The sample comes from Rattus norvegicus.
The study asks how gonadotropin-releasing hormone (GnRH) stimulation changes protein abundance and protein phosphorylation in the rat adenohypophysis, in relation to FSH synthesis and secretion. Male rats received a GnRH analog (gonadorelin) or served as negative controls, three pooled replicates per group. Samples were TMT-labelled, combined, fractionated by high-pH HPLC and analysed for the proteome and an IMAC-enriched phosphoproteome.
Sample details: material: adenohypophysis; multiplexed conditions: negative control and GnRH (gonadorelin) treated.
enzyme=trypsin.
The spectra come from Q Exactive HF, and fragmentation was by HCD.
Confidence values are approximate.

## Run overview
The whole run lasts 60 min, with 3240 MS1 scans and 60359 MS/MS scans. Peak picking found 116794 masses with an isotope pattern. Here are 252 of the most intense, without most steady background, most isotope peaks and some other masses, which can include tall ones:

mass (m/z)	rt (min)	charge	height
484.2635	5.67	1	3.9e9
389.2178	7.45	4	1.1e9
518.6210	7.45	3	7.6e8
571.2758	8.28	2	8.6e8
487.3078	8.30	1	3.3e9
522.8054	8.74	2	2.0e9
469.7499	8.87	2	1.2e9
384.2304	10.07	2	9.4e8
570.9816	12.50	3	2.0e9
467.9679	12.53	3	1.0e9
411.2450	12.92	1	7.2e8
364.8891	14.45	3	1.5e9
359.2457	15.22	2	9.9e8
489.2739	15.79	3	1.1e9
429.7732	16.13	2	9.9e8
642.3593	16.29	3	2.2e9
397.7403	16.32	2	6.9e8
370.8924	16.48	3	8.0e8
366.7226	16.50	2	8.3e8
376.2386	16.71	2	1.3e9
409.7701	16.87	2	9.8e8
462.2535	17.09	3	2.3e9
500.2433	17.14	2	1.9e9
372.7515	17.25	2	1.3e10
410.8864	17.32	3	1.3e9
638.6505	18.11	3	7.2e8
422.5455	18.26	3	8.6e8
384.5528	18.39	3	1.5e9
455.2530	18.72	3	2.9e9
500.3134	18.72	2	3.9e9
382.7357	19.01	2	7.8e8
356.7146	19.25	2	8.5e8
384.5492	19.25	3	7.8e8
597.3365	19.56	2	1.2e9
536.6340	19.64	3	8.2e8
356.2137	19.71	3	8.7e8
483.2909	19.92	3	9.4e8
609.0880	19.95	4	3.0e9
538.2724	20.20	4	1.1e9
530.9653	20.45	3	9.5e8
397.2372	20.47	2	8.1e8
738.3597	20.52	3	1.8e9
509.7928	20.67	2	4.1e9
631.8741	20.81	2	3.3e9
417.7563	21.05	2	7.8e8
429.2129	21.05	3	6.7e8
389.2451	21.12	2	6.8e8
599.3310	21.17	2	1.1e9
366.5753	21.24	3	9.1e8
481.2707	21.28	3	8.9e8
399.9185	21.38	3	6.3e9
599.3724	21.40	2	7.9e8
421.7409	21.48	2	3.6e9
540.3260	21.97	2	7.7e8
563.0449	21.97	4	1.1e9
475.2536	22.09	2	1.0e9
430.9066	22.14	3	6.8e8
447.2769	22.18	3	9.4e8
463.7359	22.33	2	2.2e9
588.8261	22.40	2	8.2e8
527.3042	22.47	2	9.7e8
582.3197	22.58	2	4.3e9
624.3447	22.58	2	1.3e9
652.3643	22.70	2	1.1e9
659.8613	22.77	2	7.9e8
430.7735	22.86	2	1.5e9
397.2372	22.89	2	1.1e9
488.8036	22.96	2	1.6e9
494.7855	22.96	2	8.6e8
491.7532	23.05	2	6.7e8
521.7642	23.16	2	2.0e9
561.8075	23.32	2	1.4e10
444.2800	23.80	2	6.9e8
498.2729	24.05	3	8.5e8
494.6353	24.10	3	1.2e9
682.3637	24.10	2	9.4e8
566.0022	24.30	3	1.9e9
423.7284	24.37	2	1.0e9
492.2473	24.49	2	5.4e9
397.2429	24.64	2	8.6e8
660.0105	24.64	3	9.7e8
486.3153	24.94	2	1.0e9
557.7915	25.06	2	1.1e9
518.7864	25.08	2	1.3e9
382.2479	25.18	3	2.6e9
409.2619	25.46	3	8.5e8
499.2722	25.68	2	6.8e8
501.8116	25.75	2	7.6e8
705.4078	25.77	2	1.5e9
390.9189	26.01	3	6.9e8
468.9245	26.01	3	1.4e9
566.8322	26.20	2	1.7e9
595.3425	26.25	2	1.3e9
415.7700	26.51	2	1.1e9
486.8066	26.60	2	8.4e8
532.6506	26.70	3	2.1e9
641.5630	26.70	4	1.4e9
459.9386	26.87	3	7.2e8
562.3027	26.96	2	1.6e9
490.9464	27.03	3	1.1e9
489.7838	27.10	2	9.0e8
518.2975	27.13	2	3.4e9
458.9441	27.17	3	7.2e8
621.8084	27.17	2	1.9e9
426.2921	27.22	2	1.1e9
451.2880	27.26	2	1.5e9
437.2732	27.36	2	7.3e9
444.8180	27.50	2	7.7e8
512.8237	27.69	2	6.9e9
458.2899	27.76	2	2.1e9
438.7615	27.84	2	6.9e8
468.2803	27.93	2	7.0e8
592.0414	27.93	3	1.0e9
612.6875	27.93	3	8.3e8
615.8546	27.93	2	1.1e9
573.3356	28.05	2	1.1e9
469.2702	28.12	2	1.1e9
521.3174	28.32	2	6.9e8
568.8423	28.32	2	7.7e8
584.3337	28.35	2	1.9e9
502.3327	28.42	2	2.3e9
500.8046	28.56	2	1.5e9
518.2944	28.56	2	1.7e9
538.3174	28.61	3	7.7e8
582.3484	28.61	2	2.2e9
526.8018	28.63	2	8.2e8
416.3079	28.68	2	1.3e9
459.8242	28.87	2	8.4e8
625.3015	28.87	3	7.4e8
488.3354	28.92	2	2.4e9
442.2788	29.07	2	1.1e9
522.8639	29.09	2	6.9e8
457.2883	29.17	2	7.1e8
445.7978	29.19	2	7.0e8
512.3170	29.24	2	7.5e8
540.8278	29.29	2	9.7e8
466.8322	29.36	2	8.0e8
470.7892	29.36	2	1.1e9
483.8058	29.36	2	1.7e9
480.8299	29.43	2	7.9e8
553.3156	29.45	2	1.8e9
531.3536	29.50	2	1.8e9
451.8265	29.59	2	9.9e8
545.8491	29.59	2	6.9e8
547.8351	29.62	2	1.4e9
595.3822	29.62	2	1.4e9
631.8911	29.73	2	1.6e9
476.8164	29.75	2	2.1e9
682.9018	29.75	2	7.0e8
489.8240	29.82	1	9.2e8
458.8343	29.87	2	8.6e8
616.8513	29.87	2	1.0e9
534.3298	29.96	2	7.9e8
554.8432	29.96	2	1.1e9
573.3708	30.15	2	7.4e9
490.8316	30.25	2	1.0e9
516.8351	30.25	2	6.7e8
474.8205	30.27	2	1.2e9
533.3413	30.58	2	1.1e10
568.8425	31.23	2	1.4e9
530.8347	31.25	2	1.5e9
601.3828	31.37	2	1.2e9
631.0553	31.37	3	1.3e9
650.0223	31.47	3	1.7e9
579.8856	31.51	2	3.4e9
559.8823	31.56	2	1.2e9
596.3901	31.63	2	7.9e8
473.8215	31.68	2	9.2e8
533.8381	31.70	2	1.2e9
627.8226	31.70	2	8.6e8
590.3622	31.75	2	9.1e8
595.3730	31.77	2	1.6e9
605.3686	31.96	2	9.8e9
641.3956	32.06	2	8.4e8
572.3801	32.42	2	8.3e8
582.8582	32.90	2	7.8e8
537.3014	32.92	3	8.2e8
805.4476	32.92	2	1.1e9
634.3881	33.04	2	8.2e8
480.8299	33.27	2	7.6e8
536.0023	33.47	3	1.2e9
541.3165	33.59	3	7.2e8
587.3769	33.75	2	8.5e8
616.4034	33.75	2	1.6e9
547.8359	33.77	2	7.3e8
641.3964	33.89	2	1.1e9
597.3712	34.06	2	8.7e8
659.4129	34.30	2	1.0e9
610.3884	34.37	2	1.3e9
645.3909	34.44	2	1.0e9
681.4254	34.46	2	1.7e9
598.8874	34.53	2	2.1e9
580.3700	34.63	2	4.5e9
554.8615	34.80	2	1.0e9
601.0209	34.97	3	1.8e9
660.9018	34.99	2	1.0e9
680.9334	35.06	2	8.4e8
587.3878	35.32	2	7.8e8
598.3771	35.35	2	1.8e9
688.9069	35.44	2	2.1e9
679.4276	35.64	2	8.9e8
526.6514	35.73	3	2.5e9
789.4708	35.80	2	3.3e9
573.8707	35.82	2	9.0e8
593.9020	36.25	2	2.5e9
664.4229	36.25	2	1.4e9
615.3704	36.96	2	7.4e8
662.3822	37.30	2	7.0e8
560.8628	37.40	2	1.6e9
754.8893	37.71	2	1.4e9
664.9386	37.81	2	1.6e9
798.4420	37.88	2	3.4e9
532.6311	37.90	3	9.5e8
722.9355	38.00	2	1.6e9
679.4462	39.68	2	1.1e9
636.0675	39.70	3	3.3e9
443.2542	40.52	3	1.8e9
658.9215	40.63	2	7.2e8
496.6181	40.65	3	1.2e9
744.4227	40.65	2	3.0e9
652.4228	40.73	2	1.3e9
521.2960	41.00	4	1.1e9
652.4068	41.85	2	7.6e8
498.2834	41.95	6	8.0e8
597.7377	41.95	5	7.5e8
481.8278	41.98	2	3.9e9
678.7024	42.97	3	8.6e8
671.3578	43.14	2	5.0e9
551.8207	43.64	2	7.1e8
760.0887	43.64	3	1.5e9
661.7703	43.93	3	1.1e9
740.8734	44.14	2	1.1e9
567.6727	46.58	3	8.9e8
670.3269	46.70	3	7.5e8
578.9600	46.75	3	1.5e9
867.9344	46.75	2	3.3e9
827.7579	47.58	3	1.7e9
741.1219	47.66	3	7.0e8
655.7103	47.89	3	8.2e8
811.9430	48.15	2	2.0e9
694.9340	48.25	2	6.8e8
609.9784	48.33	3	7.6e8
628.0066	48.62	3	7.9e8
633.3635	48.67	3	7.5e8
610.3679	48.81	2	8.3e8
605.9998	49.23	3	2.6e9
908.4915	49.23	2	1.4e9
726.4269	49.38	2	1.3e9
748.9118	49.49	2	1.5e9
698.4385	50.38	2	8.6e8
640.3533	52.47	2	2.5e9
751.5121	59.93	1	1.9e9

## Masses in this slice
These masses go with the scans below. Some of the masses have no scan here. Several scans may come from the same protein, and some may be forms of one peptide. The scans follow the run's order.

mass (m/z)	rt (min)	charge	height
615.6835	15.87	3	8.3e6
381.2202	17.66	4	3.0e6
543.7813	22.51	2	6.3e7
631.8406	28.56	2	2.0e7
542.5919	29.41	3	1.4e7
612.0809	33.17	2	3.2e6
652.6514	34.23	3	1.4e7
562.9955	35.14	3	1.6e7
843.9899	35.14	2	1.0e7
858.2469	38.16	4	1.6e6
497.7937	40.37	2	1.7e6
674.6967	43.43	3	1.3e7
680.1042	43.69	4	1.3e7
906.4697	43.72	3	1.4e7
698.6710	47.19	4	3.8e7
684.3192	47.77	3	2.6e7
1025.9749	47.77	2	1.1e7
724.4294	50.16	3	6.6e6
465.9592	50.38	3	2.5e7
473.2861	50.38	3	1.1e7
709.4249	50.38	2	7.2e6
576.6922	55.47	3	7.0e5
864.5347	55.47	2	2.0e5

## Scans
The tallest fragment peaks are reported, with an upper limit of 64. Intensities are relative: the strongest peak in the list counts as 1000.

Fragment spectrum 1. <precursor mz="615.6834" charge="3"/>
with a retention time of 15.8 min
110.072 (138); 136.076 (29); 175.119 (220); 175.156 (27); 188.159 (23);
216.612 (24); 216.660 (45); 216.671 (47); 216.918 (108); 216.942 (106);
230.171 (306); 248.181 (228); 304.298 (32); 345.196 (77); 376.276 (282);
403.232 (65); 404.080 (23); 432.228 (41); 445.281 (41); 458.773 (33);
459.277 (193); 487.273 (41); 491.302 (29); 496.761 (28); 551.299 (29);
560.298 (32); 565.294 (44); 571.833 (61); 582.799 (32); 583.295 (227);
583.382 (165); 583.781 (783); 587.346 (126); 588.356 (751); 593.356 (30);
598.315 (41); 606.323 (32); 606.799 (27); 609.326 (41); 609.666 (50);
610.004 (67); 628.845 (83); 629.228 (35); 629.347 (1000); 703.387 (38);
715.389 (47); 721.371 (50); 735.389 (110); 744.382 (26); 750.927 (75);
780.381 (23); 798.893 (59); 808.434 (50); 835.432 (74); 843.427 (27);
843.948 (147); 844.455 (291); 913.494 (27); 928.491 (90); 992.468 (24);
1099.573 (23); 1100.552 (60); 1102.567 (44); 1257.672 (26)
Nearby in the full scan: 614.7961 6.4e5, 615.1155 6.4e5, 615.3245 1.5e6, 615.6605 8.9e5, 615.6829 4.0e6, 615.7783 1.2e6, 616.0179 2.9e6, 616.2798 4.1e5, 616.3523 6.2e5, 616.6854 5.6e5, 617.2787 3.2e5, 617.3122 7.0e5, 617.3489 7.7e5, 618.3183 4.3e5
Matched peaks: 629.347 (b7^2) | 588.356 (y3) | 230.171 (intact tag) | 376.276 (y1) | 459.277 (b4^2) | 583.382 (int(QK[TMT6plex]P)) | 735.389 (b9^2) | 928.491 (y6) | 345.196 (b1) | 750.927 (y9^2) | 610.004 (precursor-NH3^3) | 571.833 (b6^2) | 432.228 (b2) | 703.387 (y4) | 560.298 (b3) | 491.302 (y2) | 1257.672 (b7)
Peptide call: [TMT6plex]-DSQK[TMT6plex]PQDPDK[TMT6plex]
Match confidence: 0.99
From: Cap-specific mRNA (nucleoside-2'-O-)-methyltransferase 1 (Cmtr1, Q5U2Z5)

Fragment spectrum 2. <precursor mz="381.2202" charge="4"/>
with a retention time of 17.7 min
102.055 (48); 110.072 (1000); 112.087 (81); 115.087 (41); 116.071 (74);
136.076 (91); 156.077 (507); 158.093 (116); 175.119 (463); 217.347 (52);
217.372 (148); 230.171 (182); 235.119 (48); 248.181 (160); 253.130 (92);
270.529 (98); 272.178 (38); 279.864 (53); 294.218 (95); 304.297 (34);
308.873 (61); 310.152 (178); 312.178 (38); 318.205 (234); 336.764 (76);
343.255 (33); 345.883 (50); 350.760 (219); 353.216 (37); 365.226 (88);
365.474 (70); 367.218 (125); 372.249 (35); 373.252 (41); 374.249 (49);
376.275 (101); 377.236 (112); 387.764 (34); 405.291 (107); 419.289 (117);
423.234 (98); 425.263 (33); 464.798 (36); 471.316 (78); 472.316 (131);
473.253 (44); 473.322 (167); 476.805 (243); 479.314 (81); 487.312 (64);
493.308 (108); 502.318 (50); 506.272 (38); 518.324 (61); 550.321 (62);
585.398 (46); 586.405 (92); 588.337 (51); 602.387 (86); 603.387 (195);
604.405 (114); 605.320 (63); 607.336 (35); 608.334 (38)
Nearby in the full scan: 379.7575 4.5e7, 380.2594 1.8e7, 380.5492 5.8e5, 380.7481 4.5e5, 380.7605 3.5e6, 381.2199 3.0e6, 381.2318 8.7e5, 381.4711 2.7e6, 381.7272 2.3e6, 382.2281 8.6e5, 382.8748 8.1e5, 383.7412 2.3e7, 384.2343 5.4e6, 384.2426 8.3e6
Matched peaks: 110.072 (H immonium) | 156.077 (y1) | 476.805 (b4^2) | 318.205 (b4^3) | 350.760 (b2^2) | 230.171 (intact tag) | 310.152 (y3) | 367.218 (b5^3) | 419.289 (b3^2) | 423.234 (y4) | 294.218 (b1^2) | 253.130 (y2) | 550.321 (b5^2) | 279.864 (b3^3) | 235.119 (y2-H2O) | 506.272 (y5-CH4SO)
Peptide call: [TMT6plex]-K[TMT6plex]LHDM[Oxidation]LGPH
Match confidence: 0.99
From: Chromodomain-helicase-DNA-binding protein 4 (Chd4, E9PU01)

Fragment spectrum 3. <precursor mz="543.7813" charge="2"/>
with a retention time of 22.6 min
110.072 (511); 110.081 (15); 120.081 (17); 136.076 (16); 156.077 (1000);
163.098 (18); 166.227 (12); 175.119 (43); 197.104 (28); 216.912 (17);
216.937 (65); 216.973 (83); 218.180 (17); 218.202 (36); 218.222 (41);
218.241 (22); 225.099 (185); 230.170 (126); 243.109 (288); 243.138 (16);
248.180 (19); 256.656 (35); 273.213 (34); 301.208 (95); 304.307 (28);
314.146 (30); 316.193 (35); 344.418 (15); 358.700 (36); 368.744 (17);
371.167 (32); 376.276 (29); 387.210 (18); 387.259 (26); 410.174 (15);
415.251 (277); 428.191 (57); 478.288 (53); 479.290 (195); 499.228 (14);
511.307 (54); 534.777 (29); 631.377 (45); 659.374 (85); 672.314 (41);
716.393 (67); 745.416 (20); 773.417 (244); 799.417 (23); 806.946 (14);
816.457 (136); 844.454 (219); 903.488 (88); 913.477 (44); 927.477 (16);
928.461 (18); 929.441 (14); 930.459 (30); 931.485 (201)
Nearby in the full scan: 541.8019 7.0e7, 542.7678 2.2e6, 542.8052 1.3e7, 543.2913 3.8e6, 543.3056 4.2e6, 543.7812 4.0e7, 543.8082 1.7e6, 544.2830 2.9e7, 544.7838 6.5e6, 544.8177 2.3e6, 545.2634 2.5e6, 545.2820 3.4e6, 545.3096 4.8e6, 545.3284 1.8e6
Matched peaks: 156.077 (y1) | 110.072 (H immonium) | 243.109 (y2) | 415.251 (b2) | 773.417 (b6) | 844.454 (b7) | 931.485 (b8) | 225.099 (y2-H2O) | 816.457 (a7) | 230.170 (intact tag) | 301.208 (b1) | 903.488 (a8) | 659.374 (b4) | 716.393 (b5) | 428.191 (y5) | 631.377 (a4) | 913.477 (b8-H2O) | 672.314 (y7) | 273.213 (a1) | 371.167 (y4) | 314.146 (y3) | 534.777 (precursor-H2O^2) | 387.259 (a2) | 120.081 (F immonium)
Peptide call: [TMT6plex]-ANPFGGASH
Match confidence: 0.99
From: Small ribosomal subunit protein uS12 (Rps23, P62268)

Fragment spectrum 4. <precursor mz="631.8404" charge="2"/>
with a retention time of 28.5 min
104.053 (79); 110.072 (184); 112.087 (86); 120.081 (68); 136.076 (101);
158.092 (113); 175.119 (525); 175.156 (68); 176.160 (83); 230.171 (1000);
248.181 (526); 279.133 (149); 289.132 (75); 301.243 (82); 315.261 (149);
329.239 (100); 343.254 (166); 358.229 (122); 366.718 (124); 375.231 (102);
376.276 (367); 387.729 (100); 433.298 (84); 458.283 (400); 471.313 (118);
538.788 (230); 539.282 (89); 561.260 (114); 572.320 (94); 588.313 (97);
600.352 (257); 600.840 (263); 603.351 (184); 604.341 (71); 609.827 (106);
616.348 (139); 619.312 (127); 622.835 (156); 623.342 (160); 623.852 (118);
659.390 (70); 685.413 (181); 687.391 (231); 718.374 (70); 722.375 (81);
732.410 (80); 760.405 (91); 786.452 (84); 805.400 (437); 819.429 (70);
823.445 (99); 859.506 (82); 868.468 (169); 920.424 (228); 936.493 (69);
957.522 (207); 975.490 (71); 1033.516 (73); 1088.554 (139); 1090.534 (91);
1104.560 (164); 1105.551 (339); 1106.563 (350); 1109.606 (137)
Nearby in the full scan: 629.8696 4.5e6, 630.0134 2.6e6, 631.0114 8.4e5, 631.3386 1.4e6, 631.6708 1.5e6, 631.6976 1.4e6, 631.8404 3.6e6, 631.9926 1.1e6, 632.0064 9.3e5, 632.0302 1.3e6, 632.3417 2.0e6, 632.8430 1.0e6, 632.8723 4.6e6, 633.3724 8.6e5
Matched peaks: 230.171 (intact tag) | 175.119 (y1) | 805.400 (y8) | 458.283 (b2) | 920.424 (y9) | 957.522 (b8) | 685.413 (b5) | 343.254 (b1) | 623.342 (precursor-H2O^2 M+1) | 622.835 (precursor-H2O^2) | 315.261 (a1) | 1088.554 (b9) | 158.092 (y1-NH3) | 572.320 (b4) | 112.087 (R-NH3 immonium) | 786.452 (b6) | 104.053 (M immonium) | 289.132 (y2-NH3)
Peptide call: [TMT6plex]-IDGGITGNMR
Match confidence: 0.99
From: Chromodomain-helicase-DNA-binding protein 4 (Chd4, E9PU01)

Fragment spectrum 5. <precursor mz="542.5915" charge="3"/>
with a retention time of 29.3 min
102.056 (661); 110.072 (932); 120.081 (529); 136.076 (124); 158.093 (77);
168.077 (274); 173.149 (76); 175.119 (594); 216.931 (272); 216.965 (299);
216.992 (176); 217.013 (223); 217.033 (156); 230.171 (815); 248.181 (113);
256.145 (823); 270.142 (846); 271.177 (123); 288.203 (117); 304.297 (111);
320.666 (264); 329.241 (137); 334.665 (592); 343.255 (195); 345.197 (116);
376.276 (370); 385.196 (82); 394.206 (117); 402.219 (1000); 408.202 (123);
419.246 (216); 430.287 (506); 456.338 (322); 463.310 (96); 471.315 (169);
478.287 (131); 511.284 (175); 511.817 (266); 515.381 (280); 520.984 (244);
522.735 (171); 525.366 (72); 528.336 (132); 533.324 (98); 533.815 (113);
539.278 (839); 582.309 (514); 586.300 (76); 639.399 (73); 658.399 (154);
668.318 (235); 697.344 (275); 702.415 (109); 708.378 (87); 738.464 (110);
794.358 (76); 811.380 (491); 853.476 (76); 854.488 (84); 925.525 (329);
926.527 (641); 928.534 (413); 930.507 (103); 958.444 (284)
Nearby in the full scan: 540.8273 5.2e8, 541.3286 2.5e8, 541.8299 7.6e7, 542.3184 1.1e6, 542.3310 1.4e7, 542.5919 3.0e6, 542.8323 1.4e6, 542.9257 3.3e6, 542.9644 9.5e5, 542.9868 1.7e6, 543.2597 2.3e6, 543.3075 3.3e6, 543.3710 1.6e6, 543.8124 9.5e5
Matched peaks: 402.219 (b2) | 110.072 (H immonium) | 270.142 (b3^2) | 539.278 (b3) | 230.171 (intact tag) | 102.056 (E immonium) | 175.119 (y1) | 334.665 (b4^2) | 120.081 (F immonium) | 582.309 (y4) | 811.380 (y6) | 958.444 (y7) | 697.344 (y5) | 668.318 (b4) | 419.246 (y3) | 511.284 (a3) | 522.735 (b7^2) | 136.076 (Y immonium) | 271.177 (y2-NH3) | 408.202 (b5^2) | 288.203 (y2) | 158.093 (y1-NH3) | 794.358 (y6-NH3)
Peptide call: [TMT6plex]-GDHEFNDYMIR
Match confidence: 0.99
From: Cap-specific mRNA (nucleoside-2'-O-)-methyltransferase 1 (Cmtr1, Q5U2Z5)

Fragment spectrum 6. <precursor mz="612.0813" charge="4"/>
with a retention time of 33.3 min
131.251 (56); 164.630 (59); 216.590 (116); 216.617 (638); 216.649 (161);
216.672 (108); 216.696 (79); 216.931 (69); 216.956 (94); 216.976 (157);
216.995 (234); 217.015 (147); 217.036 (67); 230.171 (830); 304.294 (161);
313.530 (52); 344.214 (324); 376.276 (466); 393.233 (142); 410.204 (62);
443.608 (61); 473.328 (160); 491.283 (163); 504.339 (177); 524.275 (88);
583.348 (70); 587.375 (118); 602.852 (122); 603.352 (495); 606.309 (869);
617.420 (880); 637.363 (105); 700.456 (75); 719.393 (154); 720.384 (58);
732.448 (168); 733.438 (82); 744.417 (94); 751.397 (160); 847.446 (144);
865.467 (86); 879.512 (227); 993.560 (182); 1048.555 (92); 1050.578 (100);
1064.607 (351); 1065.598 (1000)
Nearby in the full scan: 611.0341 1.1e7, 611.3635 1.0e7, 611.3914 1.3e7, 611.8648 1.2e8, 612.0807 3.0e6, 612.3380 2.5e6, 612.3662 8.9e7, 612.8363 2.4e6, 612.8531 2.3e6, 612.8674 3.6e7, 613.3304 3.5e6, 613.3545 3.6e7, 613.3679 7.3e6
Matched peaks: no assignments
Peptide call: no confident match

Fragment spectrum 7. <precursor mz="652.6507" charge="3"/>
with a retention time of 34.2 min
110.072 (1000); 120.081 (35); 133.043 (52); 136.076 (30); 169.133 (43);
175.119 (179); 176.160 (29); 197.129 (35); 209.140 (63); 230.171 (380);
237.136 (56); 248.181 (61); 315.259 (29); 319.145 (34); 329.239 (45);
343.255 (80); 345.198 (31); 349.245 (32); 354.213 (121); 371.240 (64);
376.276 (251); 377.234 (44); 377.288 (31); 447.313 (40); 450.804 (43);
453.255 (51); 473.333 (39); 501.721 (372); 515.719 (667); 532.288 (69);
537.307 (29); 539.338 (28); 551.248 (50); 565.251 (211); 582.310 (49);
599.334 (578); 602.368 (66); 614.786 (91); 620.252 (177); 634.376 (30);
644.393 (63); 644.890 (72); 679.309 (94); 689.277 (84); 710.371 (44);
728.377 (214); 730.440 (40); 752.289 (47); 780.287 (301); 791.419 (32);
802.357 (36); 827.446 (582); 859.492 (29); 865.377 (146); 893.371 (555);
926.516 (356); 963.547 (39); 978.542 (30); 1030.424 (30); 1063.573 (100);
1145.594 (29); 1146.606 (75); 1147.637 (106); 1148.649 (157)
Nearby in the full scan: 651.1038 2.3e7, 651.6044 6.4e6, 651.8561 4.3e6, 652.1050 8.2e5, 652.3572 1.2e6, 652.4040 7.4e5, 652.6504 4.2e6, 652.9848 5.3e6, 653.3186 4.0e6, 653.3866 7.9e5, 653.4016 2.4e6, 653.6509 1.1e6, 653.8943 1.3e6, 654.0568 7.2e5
Matched peaks: 110.072 (H immonium) | 515.719 (b6^2) | 827.446 (y7) | 599.334 (y5) | 893.371 (b5) | 230.171 (intact tag) | 926.516 (y8) | 780.287 (b4) | 728.377 (y6) | 565.251 (b7^2) | 175.119 (y1) | 620.252 (b3) | 865.377 (a5) | 354.213 (y3-NH3) | 1063.573 (y9) | 679.309 (b9^2) | 614.786 (b8^2) | 532.288 (y9^2) | 371.240 (y3) | 209.140 (int(HV-CO)) | 237.136 (int(HV)) | 133.043 (C(cam) immonium) | 582.310 (y5-NH3) | 752.289 (a4) | 710.371 (y6-H2O) | 169.133 (int(PV-CO)) | 197.129 (int(PV)) | 345.198 (b1) | 1030.424 (b6)
Peptide call: [TMT6plex]-DC[Carbamidomethyl]DC[Carbamidomethyl]LHVVEPMPVR
Match confidence: 0.99
From: TMEM9 domain family, member B (Tmem9b, D3ZW49)

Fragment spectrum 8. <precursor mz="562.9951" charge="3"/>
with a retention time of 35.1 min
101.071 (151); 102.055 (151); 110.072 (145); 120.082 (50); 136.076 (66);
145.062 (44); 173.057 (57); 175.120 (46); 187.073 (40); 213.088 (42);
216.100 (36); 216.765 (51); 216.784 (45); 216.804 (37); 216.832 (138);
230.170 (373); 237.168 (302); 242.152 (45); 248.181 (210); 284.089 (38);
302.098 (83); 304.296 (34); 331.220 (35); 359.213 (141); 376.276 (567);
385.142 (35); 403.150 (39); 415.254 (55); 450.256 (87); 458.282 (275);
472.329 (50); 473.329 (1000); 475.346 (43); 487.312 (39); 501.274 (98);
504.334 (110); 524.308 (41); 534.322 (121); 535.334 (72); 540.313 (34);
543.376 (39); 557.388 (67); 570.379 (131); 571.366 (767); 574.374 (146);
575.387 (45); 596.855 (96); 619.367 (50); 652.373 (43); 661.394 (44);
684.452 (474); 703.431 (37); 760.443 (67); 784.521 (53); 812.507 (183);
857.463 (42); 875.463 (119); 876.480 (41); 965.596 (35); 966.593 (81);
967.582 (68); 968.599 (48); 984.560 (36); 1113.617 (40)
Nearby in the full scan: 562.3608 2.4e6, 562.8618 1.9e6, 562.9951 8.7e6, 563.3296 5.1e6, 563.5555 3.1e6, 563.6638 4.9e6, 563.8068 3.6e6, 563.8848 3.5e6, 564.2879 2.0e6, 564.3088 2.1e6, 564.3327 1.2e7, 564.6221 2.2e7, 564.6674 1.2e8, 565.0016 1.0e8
Matched peaks: 473.329 (y2) | 571.366 (b3) | 376.276 (y1) | 684.452 (b4) | 230.170 (intact tag) | 237.168 (y2^2) | 458.282 (b2) | 812.507 (b5) | 101.071 (Q immonium) | 102.055 (E immonium) | 574.374 (y3) | 359.213 (b1) | 875.463 (y6) | 302.098 (int(N[Deamidated]GE)) | 760.443 (y5) | 173.057 (int(N[Deamidated]G)) | 242.152 (int(LQ)) | 145.062 (int(N[Deamidated]G-CO)) | 857.463 (y6-H2O) | 187.073 (int(GE)) | 543.376 (a3) | 403.150 (int(N[Deamidated]GET)) | 284.089 (int(N[Deamidated]GE-H2O)) | 703.431 (y4) | 984.560 (b7) | 331.220 (a1)
Peptide call: [TMT6plex]-EVLLQN[Deamidated]GETPK[TMT6plex]
Match confidence: 0.99
From: Chromodomain-helicase-DNA-binding protein 4 (Chd4, E9PU01)

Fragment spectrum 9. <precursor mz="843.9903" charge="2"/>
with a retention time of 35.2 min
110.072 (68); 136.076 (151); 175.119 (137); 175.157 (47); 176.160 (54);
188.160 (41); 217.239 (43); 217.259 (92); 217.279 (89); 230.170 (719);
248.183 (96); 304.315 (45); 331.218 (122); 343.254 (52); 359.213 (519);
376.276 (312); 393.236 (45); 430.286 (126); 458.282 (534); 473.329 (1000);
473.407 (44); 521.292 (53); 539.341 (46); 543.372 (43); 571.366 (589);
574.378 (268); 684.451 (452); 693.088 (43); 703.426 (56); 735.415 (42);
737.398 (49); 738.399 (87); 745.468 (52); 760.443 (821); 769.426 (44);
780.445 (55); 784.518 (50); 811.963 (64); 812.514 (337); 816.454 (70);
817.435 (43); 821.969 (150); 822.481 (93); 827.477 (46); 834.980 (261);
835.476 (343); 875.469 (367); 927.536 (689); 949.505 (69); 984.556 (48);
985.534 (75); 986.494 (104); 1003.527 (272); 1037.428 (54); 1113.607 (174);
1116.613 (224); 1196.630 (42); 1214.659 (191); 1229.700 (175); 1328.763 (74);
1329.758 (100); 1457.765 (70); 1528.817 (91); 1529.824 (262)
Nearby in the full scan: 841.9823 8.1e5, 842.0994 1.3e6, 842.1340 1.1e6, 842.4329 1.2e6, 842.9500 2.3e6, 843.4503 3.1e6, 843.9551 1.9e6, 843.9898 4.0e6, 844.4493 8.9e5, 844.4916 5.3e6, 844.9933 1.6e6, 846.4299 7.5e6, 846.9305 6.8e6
Same neutral mass as scan 8, at another charge and at about the same time. Recurring here: that scan's b5, b7, y1, y2, y3, y4, y5 and y6.
Matched peaks: 473.329 (y2) | 760.443 (y5) | 230.170 (intact tag) | 927.536 (b6) | 571.366 (b3) | 458.282 (b2) | 359.213 (b1) | 684.451 (b4) | 875.469 (y6) | 835.476 (precursor-NH3^2) | 812.514 (b5) | 376.276 (y1) | 1003.527 (y7) | 574.378 (y3) | 834.980 (precursor-H2O^2) | 1116.613 (y8) | 1214.659 (b9) | 1229.700 (y9) | 1113.607 (b8) | 430.286 (a2) | 331.218 (a1) | 986.494 (y7-NH3) | 1329.758 (y10 M+1) | 1328.763 (y10) | 703.426 (y4) | 784.518 (a5) | 984.556 (b7) | 543.372 (a3) | 1196.630 (b9-H2O)
Peptide call: [TMT6plex]-EVLLQN[Deamidated]GETPK[TMT6plex]
Match confidence: 0.99
From: Chromodomain-helicase-DNA-binding protein 4 (Chd4, E9PU01)

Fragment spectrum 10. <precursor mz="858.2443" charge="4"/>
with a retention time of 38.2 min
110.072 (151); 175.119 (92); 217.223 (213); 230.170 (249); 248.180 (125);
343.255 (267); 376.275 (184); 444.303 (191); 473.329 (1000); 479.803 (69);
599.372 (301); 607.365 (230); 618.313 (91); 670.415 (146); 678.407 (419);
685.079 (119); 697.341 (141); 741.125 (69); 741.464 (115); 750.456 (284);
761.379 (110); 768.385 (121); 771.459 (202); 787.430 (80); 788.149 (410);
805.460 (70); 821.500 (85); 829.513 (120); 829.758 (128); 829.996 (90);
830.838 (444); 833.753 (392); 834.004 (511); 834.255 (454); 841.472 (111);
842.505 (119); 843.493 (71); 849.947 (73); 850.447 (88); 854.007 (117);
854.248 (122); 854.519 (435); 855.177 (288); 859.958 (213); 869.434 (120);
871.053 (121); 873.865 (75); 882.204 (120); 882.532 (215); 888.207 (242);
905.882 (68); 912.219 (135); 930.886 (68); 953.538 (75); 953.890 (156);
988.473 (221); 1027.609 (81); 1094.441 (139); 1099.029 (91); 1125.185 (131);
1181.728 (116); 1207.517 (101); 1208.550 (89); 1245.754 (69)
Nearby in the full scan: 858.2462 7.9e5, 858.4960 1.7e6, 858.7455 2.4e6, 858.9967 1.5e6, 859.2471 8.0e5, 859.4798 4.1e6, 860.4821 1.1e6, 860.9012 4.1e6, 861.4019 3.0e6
Matched peaks: 473.329 (y2) | 834.004 (precursor-H3PO4^4 M+1) | 834.255 (precursor-H3PO4^4 M+2) | 830.838 (b16^3) | 854.519 (b17^3) | 788.149 (b15^3) | 833.753 (precursor-H3PO4^4) | 599.372 (y4-H3PO4) | 750.456 (b14^3) | 230.170 (intact tag) | 888.207 (b18^3) | 771.459 (y6-H3PO4) | 444.303 (a2) | 376.275 (y1) | 670.415 (y5-H3PO4) | 697.341 (y4) | 1125.185 (b14^2) | 871.053 (b9^2) | 768.385 (y5) | 869.434 (y6) | 842.505 (y7-H3PO4) | 685.079 (b12^3) | 1181.728 (b15^2) | 479.803 (b4^2) | 1245.754 (b16^2) | 930.886 (b20^3)
Peptide call: [TMT6plex]-ELEK[TMT6plex]PIQSK[TMT6plex]PQSPVIQATAGS[Phospho]PK[TMT6plex]
Match confidence: 0.98
From: Brefeldin A-inhibited guanine nucleotide-exchange protein 2 (Arfgef2, Q7TSU1)

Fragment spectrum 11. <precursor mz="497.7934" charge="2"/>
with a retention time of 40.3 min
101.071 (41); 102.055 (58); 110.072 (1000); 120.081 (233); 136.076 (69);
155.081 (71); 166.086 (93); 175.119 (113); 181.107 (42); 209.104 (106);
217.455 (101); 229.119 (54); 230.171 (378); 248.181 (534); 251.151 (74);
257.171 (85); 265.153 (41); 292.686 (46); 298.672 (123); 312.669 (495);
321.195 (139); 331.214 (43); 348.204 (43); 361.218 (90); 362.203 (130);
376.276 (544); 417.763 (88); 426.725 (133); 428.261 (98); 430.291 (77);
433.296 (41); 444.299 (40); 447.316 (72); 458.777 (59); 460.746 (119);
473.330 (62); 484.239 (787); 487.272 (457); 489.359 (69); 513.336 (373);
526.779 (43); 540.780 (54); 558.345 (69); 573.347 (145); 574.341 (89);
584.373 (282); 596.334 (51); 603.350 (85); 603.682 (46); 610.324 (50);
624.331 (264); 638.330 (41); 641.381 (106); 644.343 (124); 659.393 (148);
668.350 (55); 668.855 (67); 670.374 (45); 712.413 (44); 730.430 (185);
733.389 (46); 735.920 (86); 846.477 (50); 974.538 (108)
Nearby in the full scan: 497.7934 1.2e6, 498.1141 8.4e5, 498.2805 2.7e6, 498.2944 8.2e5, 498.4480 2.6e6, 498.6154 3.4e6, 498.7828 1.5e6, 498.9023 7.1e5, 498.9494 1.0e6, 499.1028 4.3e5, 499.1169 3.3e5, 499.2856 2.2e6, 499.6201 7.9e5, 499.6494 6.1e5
Matched peaks: 230.171 (intact tag) | 120.081 (F immonium) | 730.430 (b5) | 659.393 (b4) | 641.381 (b4-H2O) | 166.086 (y1) | 430.291 (b2) | 558.345 (b3) | 712.413 (b5-H2O) | 331.214 (b1) | 265.153 (y2) | 101.071 (Q immonium)
Peptide call: [TMT6plex]-TVQTAVF
Match confidence: 0.70
From: Chromodomain-helicase-DNA-binding protein 4 (Chd4, E9PU01), if the peptide is right

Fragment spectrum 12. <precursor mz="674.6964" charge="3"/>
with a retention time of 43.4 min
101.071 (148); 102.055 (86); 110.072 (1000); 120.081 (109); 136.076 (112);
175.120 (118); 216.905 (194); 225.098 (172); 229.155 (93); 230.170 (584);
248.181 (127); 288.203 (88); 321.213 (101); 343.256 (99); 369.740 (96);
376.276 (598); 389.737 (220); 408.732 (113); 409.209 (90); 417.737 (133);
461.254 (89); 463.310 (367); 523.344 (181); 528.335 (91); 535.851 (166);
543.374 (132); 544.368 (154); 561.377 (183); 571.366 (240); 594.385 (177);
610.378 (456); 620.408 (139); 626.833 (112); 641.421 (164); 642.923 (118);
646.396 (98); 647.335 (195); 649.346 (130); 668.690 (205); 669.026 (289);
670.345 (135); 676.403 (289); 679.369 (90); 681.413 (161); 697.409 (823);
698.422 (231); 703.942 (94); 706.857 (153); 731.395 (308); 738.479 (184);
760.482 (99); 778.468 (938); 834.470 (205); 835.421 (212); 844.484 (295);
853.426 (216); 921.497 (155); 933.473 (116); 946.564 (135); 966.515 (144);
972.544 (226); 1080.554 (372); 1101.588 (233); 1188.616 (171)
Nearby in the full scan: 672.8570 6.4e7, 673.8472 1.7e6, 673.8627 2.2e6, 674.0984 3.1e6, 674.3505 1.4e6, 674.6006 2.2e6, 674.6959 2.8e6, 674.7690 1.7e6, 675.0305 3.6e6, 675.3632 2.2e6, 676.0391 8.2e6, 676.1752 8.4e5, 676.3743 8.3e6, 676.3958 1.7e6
Matched peaks: 110.072 (H immonium) | 697.409 (y4) | 376.276 (y1) | 230.170 (intact tag) | 610.378 (y3) | 463.310 (y2) | 731.395 (b4) | 844.484 (b5) | 669.026 (precursor-NH3^3) | 571.366 (b3) | 1101.588 (b7) | 972.544 (b6) | 668.690 (precursor-H2O^3) | 834.470 (y5) | 225.098 (int(SH)) | 1188.616 (b8) | 921.497 (y6) | 706.857 (b10^2) | 101.071 (Q immonium) | 417.737 (y5^2) | 543.374 (a3) | 408.732 (y5-H2O^2) | 120.081 (F immonium) | 343.256 (b1) | 461.254 (y6^2) | 102.055 (E immonium)
Peptide call: [TMT6plex]-LLDC[Carbamidomethyl]LQESHSFSK[TMT6plex]
Match confidence: 0.99
From: Brefeldin A-inhibited guanine nucleotide-exchange protein 2 (Arfgef2, Q7TSU1)

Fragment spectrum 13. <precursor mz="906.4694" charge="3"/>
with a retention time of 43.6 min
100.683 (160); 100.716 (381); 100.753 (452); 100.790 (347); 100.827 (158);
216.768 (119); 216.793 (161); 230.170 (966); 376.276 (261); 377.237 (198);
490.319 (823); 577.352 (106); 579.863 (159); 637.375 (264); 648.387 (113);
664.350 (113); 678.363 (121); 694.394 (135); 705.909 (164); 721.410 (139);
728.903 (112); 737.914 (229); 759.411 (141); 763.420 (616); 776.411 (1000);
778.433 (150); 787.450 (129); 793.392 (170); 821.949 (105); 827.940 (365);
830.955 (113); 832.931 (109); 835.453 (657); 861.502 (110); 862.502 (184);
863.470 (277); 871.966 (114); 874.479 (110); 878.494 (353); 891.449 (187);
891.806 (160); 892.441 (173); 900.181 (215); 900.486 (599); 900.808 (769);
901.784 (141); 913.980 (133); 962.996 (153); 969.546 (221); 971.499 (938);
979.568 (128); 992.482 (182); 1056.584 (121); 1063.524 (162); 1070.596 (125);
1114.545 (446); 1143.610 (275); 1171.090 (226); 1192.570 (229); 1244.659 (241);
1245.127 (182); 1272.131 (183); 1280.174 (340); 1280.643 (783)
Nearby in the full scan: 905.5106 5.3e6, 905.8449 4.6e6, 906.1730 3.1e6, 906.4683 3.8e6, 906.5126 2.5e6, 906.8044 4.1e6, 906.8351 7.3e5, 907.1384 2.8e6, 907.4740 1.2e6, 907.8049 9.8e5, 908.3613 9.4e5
Matched peaks: 776.411 (y6) | 230.170 (intact tag) | 971.499 (b13^2) | 490.319 (y2) | 763.420 (b9^2) | 1114.545 (b17^2) | 827.940 (b10^2) | 863.470 (b11^2) | 376.276 (y1) | 1192.570 (y10) | 1171.090 (y18^2) | 377.237 (b1) | 891.449 (y7) | 992.482 (y8) | 793.392 (b5) | 705.909 (b8^2) | 1063.524 (y9) | 962.996 (y14^2) | 913.980 (b12^2) | 664.350 (b4) | 832.931 (y12^2)
Peptide call: [TMT6plex]-FGTEELFK[TMT6plex]DEATDGGGDNK[TMT6plex]
Match confidence: 0.99
From: Chromodomain-helicase-DNA-binding protein 4 (Chd4, E9PU01)

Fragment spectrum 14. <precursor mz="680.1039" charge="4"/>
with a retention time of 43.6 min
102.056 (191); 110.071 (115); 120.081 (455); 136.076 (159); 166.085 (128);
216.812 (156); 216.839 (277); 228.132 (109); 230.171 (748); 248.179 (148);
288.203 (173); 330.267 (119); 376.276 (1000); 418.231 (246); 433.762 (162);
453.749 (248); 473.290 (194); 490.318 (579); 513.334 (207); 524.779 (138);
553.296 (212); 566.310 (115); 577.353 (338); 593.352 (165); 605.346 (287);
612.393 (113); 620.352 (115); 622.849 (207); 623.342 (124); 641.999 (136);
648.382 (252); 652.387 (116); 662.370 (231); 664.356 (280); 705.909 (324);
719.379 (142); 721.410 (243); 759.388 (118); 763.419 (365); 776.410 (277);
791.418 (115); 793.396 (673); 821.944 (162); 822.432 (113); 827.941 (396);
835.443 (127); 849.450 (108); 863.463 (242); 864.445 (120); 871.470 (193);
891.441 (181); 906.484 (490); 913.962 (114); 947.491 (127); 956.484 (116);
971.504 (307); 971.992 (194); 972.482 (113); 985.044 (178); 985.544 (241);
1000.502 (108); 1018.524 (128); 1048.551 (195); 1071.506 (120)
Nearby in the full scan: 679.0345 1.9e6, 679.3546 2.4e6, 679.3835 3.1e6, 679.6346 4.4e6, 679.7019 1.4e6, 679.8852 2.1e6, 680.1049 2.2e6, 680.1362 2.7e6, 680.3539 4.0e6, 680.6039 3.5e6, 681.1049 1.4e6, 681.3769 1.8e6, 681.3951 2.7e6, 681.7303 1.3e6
The same neutral mass as scan 13, at another charge and at about the same time. Shared peaks include scan 13's b9^2, b10^2, b11^2, b13^2, y1, y2, y6 and y7.
Matched peaks: 376.276 (y1) | 230.171 (intact tag) | 793.396 (b5) | 490.318 (y2) | 906.484 (b6) | 120.081 (F immonium) | 827.941 (b10^2) | 763.419 (b9^2) | 705.909 (b8^2) | 971.504 (b13^2) | 605.346 (y3) | 664.356 (b4) | 776.410 (y6) | 863.463 (b11^2) | 662.370 (y4) | 473.290 (y2-NH3) | 102.056 (E immonium) | 891.441 (y7) | 719.379 (y5) | 1018.524 (y15-H2O^2) | 759.388 (y6-NH3)
Peptide call: [TMT6plex]-FGTEELFK[TMT6plex]DEATDGGGDNK[TMT6plex]
Match confidence: 0.99
From: Chromodomain-helicase-DNA-binding protein 4 (Chd4, E9PU01)

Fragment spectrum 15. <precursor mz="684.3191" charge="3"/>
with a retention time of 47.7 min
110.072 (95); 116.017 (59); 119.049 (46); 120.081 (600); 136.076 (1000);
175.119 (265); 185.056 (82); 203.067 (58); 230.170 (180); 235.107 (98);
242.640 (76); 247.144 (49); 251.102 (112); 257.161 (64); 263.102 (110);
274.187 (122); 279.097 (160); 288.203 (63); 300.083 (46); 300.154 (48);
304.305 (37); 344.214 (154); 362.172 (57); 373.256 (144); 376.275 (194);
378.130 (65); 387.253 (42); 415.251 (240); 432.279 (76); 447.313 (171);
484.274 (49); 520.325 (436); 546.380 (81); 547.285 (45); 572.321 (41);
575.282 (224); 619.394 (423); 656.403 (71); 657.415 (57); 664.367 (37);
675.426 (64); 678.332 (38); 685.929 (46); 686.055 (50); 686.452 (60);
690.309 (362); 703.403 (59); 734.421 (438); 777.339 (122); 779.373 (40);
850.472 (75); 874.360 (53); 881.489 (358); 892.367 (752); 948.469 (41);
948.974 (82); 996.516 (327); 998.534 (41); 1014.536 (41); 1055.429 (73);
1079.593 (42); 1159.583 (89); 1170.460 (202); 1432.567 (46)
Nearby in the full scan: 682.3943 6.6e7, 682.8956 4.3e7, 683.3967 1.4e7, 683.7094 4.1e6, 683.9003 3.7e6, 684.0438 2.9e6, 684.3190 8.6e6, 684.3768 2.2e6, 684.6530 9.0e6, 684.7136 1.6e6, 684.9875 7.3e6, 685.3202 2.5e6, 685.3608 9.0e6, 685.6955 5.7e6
Matched peaks: 136.076 (Y immonium) | 892.367 (b6) | 120.081 (F immonium) | 734.421 (y6) | 520.325 (y4) | 619.394 (y5) | 690.309 (b4) | 881.489 (y7) | 996.516 (y8) | 175.119 (y1) | 415.251 (b2) | 575.282 (b3) | 1170.460 (b8) | 230.170 (intact tag) | 279.097 (int(DY)) | 344.214 (b1) | 373.256 (y3) | 274.187 (y2) | 777.339 (b5) | 251.102 (int(DY-CO)) | 263.102 (int(DF)) | 235.107 (int(DF-CO)) | 1159.583 (y9) | 185.056 (int(DS-H2O)) | 1055.429 (b7) | 378.130 (int(DFD)) | 257.161 (y2-NH3) | 203.067 (int(DS)) | 362.172 (int(FDV)) | 874.360 (b6-H2O) | 247.144 (int(VF)) | 1432.567 (b10) | 547.285 (a3) | 387.253 (a2)
Peptide call: [TMT6plex]-NAC[Carbamidomethyl]DSDYDFDVFVVR
Match confidence: 0.99
From: NADH dehydrogenase [ubiquinone] flavoprotein 1, mitochondrial (Ndufv1, A0A8I6ALF5)

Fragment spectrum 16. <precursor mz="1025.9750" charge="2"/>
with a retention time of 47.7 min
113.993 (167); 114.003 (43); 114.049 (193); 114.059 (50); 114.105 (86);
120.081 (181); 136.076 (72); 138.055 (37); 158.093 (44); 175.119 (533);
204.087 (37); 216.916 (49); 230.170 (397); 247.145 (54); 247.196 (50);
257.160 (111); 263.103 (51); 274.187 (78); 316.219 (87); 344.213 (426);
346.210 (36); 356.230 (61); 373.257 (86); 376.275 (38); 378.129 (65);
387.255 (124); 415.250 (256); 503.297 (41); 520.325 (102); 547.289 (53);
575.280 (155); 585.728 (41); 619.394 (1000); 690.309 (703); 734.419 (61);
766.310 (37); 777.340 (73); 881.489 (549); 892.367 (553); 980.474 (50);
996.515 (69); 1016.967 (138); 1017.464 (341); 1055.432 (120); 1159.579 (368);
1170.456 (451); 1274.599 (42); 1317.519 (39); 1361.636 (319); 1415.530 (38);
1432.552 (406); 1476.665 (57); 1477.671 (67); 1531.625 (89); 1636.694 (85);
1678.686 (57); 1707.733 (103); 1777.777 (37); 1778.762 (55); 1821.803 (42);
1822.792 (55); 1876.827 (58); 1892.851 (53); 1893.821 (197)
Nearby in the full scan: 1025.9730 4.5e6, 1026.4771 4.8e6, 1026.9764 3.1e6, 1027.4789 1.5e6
Same neutral mass as scan 15, at another charge and at about the same time. Shared peaks include scan 15's y2, y3, y4, y5, y6, y7, y8 and y9.
Matched peaks: 619.394 (y5) | 690.309 (b4) | 892.367 (b6) | 881.489 (y7) | 175.119 (y1) | 1170.456 (b8) | 344.213 (b1) | 1432.552 (b10) | 230.170 (intact tag) | 1159.579 (y9) | 1017.464 (precursor-NH3^2) | 1361.636 (y11) | 415.250 (b2) | 120.081 (F immonium) | 575.280 (b3) | 1016.967 (precursor-H2O^2) | 387.255 (a2) | 1055.432 (b7) | 257.160 (y2-NH3) | 1707.733 (y14) | 520.325 (y4) | 1531.625 (b11) | 316.219 (a1) | 373.257 (y3) | 1636.694 (y13) | 274.187 (y2) | 777.340 (b5) | 136.076 (Y immonium) | 996.515 (y8) | 1477.671 (y12 M+1) | 378.129 (int(DFD)) | 356.230 (y3-NH3) | 734.419 (y6) | 1876.827 (b14) | 1476.665 (y12) | 1678.686 (b12) | 247.145 (int(VF)) | 547.289 (a3) | 263.103 (int(DF)) | 158.093 (y1-NH3) | 1274.599 (y10) | 503.297 (y4-NH3) | 1317.519 (b9) | 1415.530 (b10-NH3) | 346.210 (int(VFV))
Peptide call: [TMT6plex]-NAC[Carbamidomethyl]DSDYDFDVFVVR
Match confidence: 0.99
From: NADH dehydrogenase [ubiquinone] flavoprotein 1, mitochondrial (Ndufv1, A0A8I6ALF5)

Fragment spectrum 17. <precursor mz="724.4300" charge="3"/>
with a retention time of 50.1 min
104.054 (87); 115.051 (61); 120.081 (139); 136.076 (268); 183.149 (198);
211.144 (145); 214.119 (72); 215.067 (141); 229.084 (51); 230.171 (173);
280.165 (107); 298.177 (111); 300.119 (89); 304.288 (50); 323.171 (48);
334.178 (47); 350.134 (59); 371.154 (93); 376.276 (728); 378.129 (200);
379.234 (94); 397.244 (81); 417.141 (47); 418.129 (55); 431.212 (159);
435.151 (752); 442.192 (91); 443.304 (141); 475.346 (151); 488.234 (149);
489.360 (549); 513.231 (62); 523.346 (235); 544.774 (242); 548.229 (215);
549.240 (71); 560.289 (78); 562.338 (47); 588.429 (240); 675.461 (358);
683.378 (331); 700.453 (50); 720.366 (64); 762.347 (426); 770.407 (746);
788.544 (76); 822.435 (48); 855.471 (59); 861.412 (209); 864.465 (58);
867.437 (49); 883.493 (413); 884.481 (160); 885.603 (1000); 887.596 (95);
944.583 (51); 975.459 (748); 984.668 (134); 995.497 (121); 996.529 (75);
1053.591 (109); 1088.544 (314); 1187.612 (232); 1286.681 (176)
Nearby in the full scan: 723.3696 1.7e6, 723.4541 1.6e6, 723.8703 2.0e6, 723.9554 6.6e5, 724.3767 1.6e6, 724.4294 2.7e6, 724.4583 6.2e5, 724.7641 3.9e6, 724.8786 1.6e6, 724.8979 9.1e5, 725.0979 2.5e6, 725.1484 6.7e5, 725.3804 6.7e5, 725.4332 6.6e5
Matched peaks: 885.603 (y6) | 975.459 (b7) | 376.276 (y1) | 489.360 (y2) | 762.347 (b5) | 675.461 (y4) | 1088.544 (b8) | 588.429 (y3) | 1187.612 (b9) | 861.412 (b6) | 183.149 (int(PL-CO)) | 1286.681 (b10) | 230.171 (intact tag) | 211.144 (int(PL)) | 443.304 (y6^2) | 984.668 (y7) | 298.177 (int(PLS)) | 280.165 (int(PLS-H2O)) | 397.244 (int(VPLS)) | 560.289 (b3) | 788.544 (y5) | 214.119 (int(VN))
Peptide call: [TMT6plex]-NTDSDVNLVVPLSVIK[TMT6plex]
Match confidence: 0.99
From: Cap-specific mRNA (nucleoside-2'-O-)-methyltransferase 1 (Cmtr1, Q5U2Z5)

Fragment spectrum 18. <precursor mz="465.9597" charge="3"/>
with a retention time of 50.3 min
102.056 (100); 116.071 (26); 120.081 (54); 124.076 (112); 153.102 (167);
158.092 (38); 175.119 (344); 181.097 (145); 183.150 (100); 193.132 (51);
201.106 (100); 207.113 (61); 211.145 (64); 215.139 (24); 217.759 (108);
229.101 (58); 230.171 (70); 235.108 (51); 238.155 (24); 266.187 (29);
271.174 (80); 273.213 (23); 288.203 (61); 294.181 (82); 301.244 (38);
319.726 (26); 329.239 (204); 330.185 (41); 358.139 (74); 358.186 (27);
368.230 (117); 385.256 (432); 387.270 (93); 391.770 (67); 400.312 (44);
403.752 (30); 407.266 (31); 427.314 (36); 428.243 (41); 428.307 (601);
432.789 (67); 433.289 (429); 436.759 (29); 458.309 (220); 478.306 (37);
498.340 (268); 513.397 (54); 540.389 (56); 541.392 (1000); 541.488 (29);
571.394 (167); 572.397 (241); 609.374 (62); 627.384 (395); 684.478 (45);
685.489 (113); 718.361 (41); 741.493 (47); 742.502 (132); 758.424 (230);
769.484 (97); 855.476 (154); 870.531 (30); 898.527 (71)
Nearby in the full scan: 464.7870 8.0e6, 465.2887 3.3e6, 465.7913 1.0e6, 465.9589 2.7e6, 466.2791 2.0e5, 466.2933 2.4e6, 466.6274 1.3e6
Matched peaks: 541.392 (b3) | 428.307 (b2) | 385.256 (y3) | 627.384 (y5) | 175.119 (y1) | 498.340 (y4) | 758.424 (y6) | 329.239 (b1) | 855.476 (y7) | 368.230 (y3-NH3) | 102.056 (E immonium) | 201.106 (int(PM-CO)) | 183.150 (int(LP-CO)) | 769.484 (b5) | 271.174 (y2-NH3) | 898.527 (b6) | 230.171 (intact tag) | 211.145 (int(LP)) | 609.374 (y5-H2O) | 288.203 (y2) | 229.101 (int(PM)) | 513.397 (a3) | 193.132 (y3^2) | 741.493 (a5) | 400.312 (a2) | 428.243 (y7^2) | 301.244 (a1) | 158.092 (y1-NH3) | 870.531 (a6)
Peptide call: [TMT6plex]-VVLPMELPIR
Match confidence: 0.99
From: Cytochrome c oxidase subunit 2 (Mt-co2, P00406)

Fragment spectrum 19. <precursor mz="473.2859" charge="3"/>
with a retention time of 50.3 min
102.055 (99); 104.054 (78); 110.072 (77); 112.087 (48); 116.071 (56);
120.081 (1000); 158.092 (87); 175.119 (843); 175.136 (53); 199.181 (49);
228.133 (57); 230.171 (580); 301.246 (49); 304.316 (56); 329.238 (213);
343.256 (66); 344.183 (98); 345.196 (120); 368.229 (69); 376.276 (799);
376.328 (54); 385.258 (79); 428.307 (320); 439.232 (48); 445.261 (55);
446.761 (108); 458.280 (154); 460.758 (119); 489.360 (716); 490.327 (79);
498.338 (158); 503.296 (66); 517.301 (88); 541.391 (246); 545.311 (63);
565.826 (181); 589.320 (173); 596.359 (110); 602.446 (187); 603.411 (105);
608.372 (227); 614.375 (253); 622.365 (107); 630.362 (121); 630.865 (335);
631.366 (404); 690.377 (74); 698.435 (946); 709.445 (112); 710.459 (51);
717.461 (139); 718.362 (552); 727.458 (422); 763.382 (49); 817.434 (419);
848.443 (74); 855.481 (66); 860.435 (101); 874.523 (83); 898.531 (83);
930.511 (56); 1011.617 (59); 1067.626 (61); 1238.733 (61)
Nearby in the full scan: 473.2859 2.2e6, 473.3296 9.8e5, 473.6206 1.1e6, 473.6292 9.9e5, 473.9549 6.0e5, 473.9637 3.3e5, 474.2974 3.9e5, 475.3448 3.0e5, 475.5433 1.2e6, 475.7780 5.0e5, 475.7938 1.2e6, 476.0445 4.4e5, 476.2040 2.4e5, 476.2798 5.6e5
Against scan 18, this peptide measures about 21.98 Da heavier. The peaks in common include scan 18's b1, b2, b3, y1, y3 and y4. Shifted by that mass, divided by the ion's charge: that scan's y7^2 to 439.232.
Matched peaks: 175.119 (y1) | 230.171 (intact tag) | 428.307 (b2) | 541.391 (b3) | 329.238 (b1) | 498.338 (y4) | 860.435 (y7-NH3) | 158.092 (y1-NH3) | 385.258 (y3) | 104.054 (M immonium) | 368.229 (y3-NH3) | 545.311 (y9^2) | 763.382 (y6-NH3) | 301.246 (a1) | 112.087 (R-NH3 immonium) | 439.232 (y7^2)
Peptide call: [TMT6plex]-VVLPMELPIR plus a sodium ion in place of a proton (+21.982 Da), site not determined
Match confidence: 0.90
From: Cytochrome c oxidase subunit 2 (Mt-co2, P00406)

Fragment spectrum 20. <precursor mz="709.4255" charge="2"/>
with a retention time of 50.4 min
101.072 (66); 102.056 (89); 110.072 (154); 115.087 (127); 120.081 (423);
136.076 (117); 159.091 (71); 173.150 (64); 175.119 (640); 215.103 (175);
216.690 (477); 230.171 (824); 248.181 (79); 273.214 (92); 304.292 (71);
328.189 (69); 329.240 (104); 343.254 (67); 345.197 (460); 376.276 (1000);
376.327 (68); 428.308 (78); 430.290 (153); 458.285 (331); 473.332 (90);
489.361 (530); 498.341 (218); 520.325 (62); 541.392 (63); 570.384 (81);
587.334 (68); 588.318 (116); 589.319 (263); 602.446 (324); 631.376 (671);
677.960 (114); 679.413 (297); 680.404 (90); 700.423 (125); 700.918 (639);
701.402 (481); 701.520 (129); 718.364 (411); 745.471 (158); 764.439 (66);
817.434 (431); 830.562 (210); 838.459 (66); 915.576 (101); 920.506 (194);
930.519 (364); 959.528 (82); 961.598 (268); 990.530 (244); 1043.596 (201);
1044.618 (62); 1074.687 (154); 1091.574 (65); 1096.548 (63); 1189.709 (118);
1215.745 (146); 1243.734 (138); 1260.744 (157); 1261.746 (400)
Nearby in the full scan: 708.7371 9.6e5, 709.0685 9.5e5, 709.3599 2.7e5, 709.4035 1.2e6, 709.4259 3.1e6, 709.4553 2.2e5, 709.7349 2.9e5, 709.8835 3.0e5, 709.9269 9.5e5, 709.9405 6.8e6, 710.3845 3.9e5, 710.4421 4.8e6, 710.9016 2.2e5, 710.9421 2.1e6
Matched peaks: 230.171 (intact tag) | 175.119 (y1) | 700.918 (precursor-NH3^2) | 498.341 (y4) | 920.506 (b6) | 1215.745 (a9) | 1243.734 (b9) | 700.423 (precursor-H2O^2) | 329.240 (b1) | 428.308 (b2) | 541.392 (b3)
Peptide call: [TMT6plex]-VVLPMELPIR with a sodium ion in place of a proton (+21.982 Da); the site is not settled
Match confidence: 0.40
From: Cytochrome c oxidase subunit 2 (Mt-co2, P00406), if the peptide is right

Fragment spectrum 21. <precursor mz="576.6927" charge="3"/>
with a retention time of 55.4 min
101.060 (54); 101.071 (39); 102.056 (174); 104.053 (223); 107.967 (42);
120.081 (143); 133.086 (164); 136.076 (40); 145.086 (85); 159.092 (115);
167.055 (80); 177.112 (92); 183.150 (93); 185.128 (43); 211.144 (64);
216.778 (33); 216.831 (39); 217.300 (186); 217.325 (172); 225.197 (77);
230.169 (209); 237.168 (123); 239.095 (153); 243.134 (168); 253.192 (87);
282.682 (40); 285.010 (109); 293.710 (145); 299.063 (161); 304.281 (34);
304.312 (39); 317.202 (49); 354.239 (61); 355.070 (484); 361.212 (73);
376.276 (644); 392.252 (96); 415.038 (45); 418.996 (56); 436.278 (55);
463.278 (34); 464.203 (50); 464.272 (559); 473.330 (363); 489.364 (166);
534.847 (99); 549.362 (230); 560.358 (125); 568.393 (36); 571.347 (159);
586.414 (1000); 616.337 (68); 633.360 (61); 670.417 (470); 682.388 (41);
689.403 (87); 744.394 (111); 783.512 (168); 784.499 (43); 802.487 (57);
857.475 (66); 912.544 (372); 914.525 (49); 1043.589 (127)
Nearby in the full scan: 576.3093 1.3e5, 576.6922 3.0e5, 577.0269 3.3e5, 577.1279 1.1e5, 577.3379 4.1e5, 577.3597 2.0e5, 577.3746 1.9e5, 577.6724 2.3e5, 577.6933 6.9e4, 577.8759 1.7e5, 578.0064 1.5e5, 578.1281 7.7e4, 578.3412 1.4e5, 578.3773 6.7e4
Matched peaks: 586.414 (y3) | 376.276 (y1) | 670.417 (b4) | 912.544 (b6) | 104.053 (M immonium) | 230.169 (intact tag) | 102.056 (E immonium) | 243.134 (int(LE)) | 489.364 (y2) | 571.347 (b3) | 293.710 (y3^2) | 1043.589 (b7) | 183.150 (int(PI-CO)) | 361.212 (b1) | 211.144 (int(PI))
Peptide call: [TMT6plex]-MPIVLEMVPLK[TMT6plex]
Match confidence: 0.99
From: Cytochrome c oxidase subunit 2 (Mt-co2, P00406)

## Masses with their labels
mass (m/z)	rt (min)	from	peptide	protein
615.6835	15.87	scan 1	[TMT6plex]-DSQK[TMT6plex]PQDPDK[TMT6plex]	Cmtr1
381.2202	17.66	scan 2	[TMT6plex]-K[TMT6plex]LHDM[Oxidation]LGPH	Chd4
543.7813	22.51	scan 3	[TMT6plex]-ANPFGGASH	Rps23
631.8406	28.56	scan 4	[TMT6plex]-IDGGITGNMR	Chd4
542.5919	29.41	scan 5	[TMT6plex]-GDHEFNDYMIR	Cmtr1
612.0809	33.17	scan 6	not assigned	-
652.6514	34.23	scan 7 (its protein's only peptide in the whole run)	[TMT6plex]-DC[Carbamidomethyl]DC[Carbamidomethyl]LHVVEPMPVR	Tmem9b (rests on one peptide)
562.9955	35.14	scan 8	[TMT6plex]-EVLLQN[Deamidated]GETPK[TMT6plex]	Chd4
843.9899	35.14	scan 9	[TMT6plex]-EVLLQN[Deamidated]GETPK[TMT6plex]	Chd4
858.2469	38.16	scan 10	[TMT6plex]-ELEK[TMT6plex]PIQSK[TMT6plex]PQSPVIQATAGS[Phospho]PK[TMT6plex]	Arfgef2
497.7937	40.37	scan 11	[TMT6plex]-TVQTAVF (uncertain)	Chd4, if the peptide is right
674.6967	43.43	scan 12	[TMT6plex]-LLDC[Carbamidomethyl]LQESHSFSK[TMT6plex]	Arfgef2
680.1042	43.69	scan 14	[TMT6plex]-FGTEELFK[TMT6plex]DEATDGGGDNK[TMT6plex]	Chd4
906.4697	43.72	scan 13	[TMT6plex]-FGTEELFK[TMT6plex]DEATDGGGDNK[TMT6plex]	Chd4
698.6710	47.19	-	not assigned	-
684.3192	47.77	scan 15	[TMT6plex]-NAC[Carbamidomethyl]DSDYDFDVFVVR	Ndufv1
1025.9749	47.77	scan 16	[TMT6plex]-NAC[Carbamidomethyl]DSDYDFDVFVVR	Ndufv1
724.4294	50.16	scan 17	[TMT6plex]-NTDSDVNLVVPLSVIK[TMT6plex]	Cmtr1
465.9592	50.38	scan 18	[TMT6plex]-VVLPMELPIR	Mt-co2
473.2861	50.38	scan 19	[TMT6plex]-VVLPMELPIR, carrying a sodium ion in place of a proton (+21.982 Da) at an undetermined site	Mt-co2
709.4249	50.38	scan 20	[TMT6plex]-VVLPMELPIR + a sodium ion in place of a proton (+21.982 Da) (site open) (only a guess)	Mt-co2, if the peptide is right
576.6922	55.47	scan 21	[TMT6plex]-MPIVLEMVPLK[TMT6plex]	Mt-co2
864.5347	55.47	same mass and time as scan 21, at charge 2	[TMT6plex]-MPIVLEMVPLK[TMT6plex]	Mt-co2

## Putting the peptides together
- Scans 1, 5 and 17: 3 peptides of Cap-specific mRNA (nucleoside-2'-O-)-methyltransferase 1 (Cmtr1, Q5U2Z5). These scans cover residues 471-497 and 810-819 of its 837 residues.
- Scans 2, 4, 8, 9, 13 and 14: 4 peptides of Chromodomain-helicase-DNA-binding protein 4 (Chd4, E9PU01). These scans cover residues 945-953, 1096-1105, 1221-1239 and 1687-1697 of its 1928 residues. Scan 11 may belong here too.
- Scans 10 and 12: 2 peptides of Brefeldin A-inhibited guanine nucleotide-exchange protein 2 (Arfgef2, Q7TSU1). These scans cover residues 207-229 and 1621-1633 of its 1791 residues.
- Scans 18, 19 and 21: 2 peptides of Cytochrome c oxidase subunit 2 (Mt-co2, P00406). These scans cover residues 142-151 and 207-217 of its 227 residues. Scan 20 may belong here too.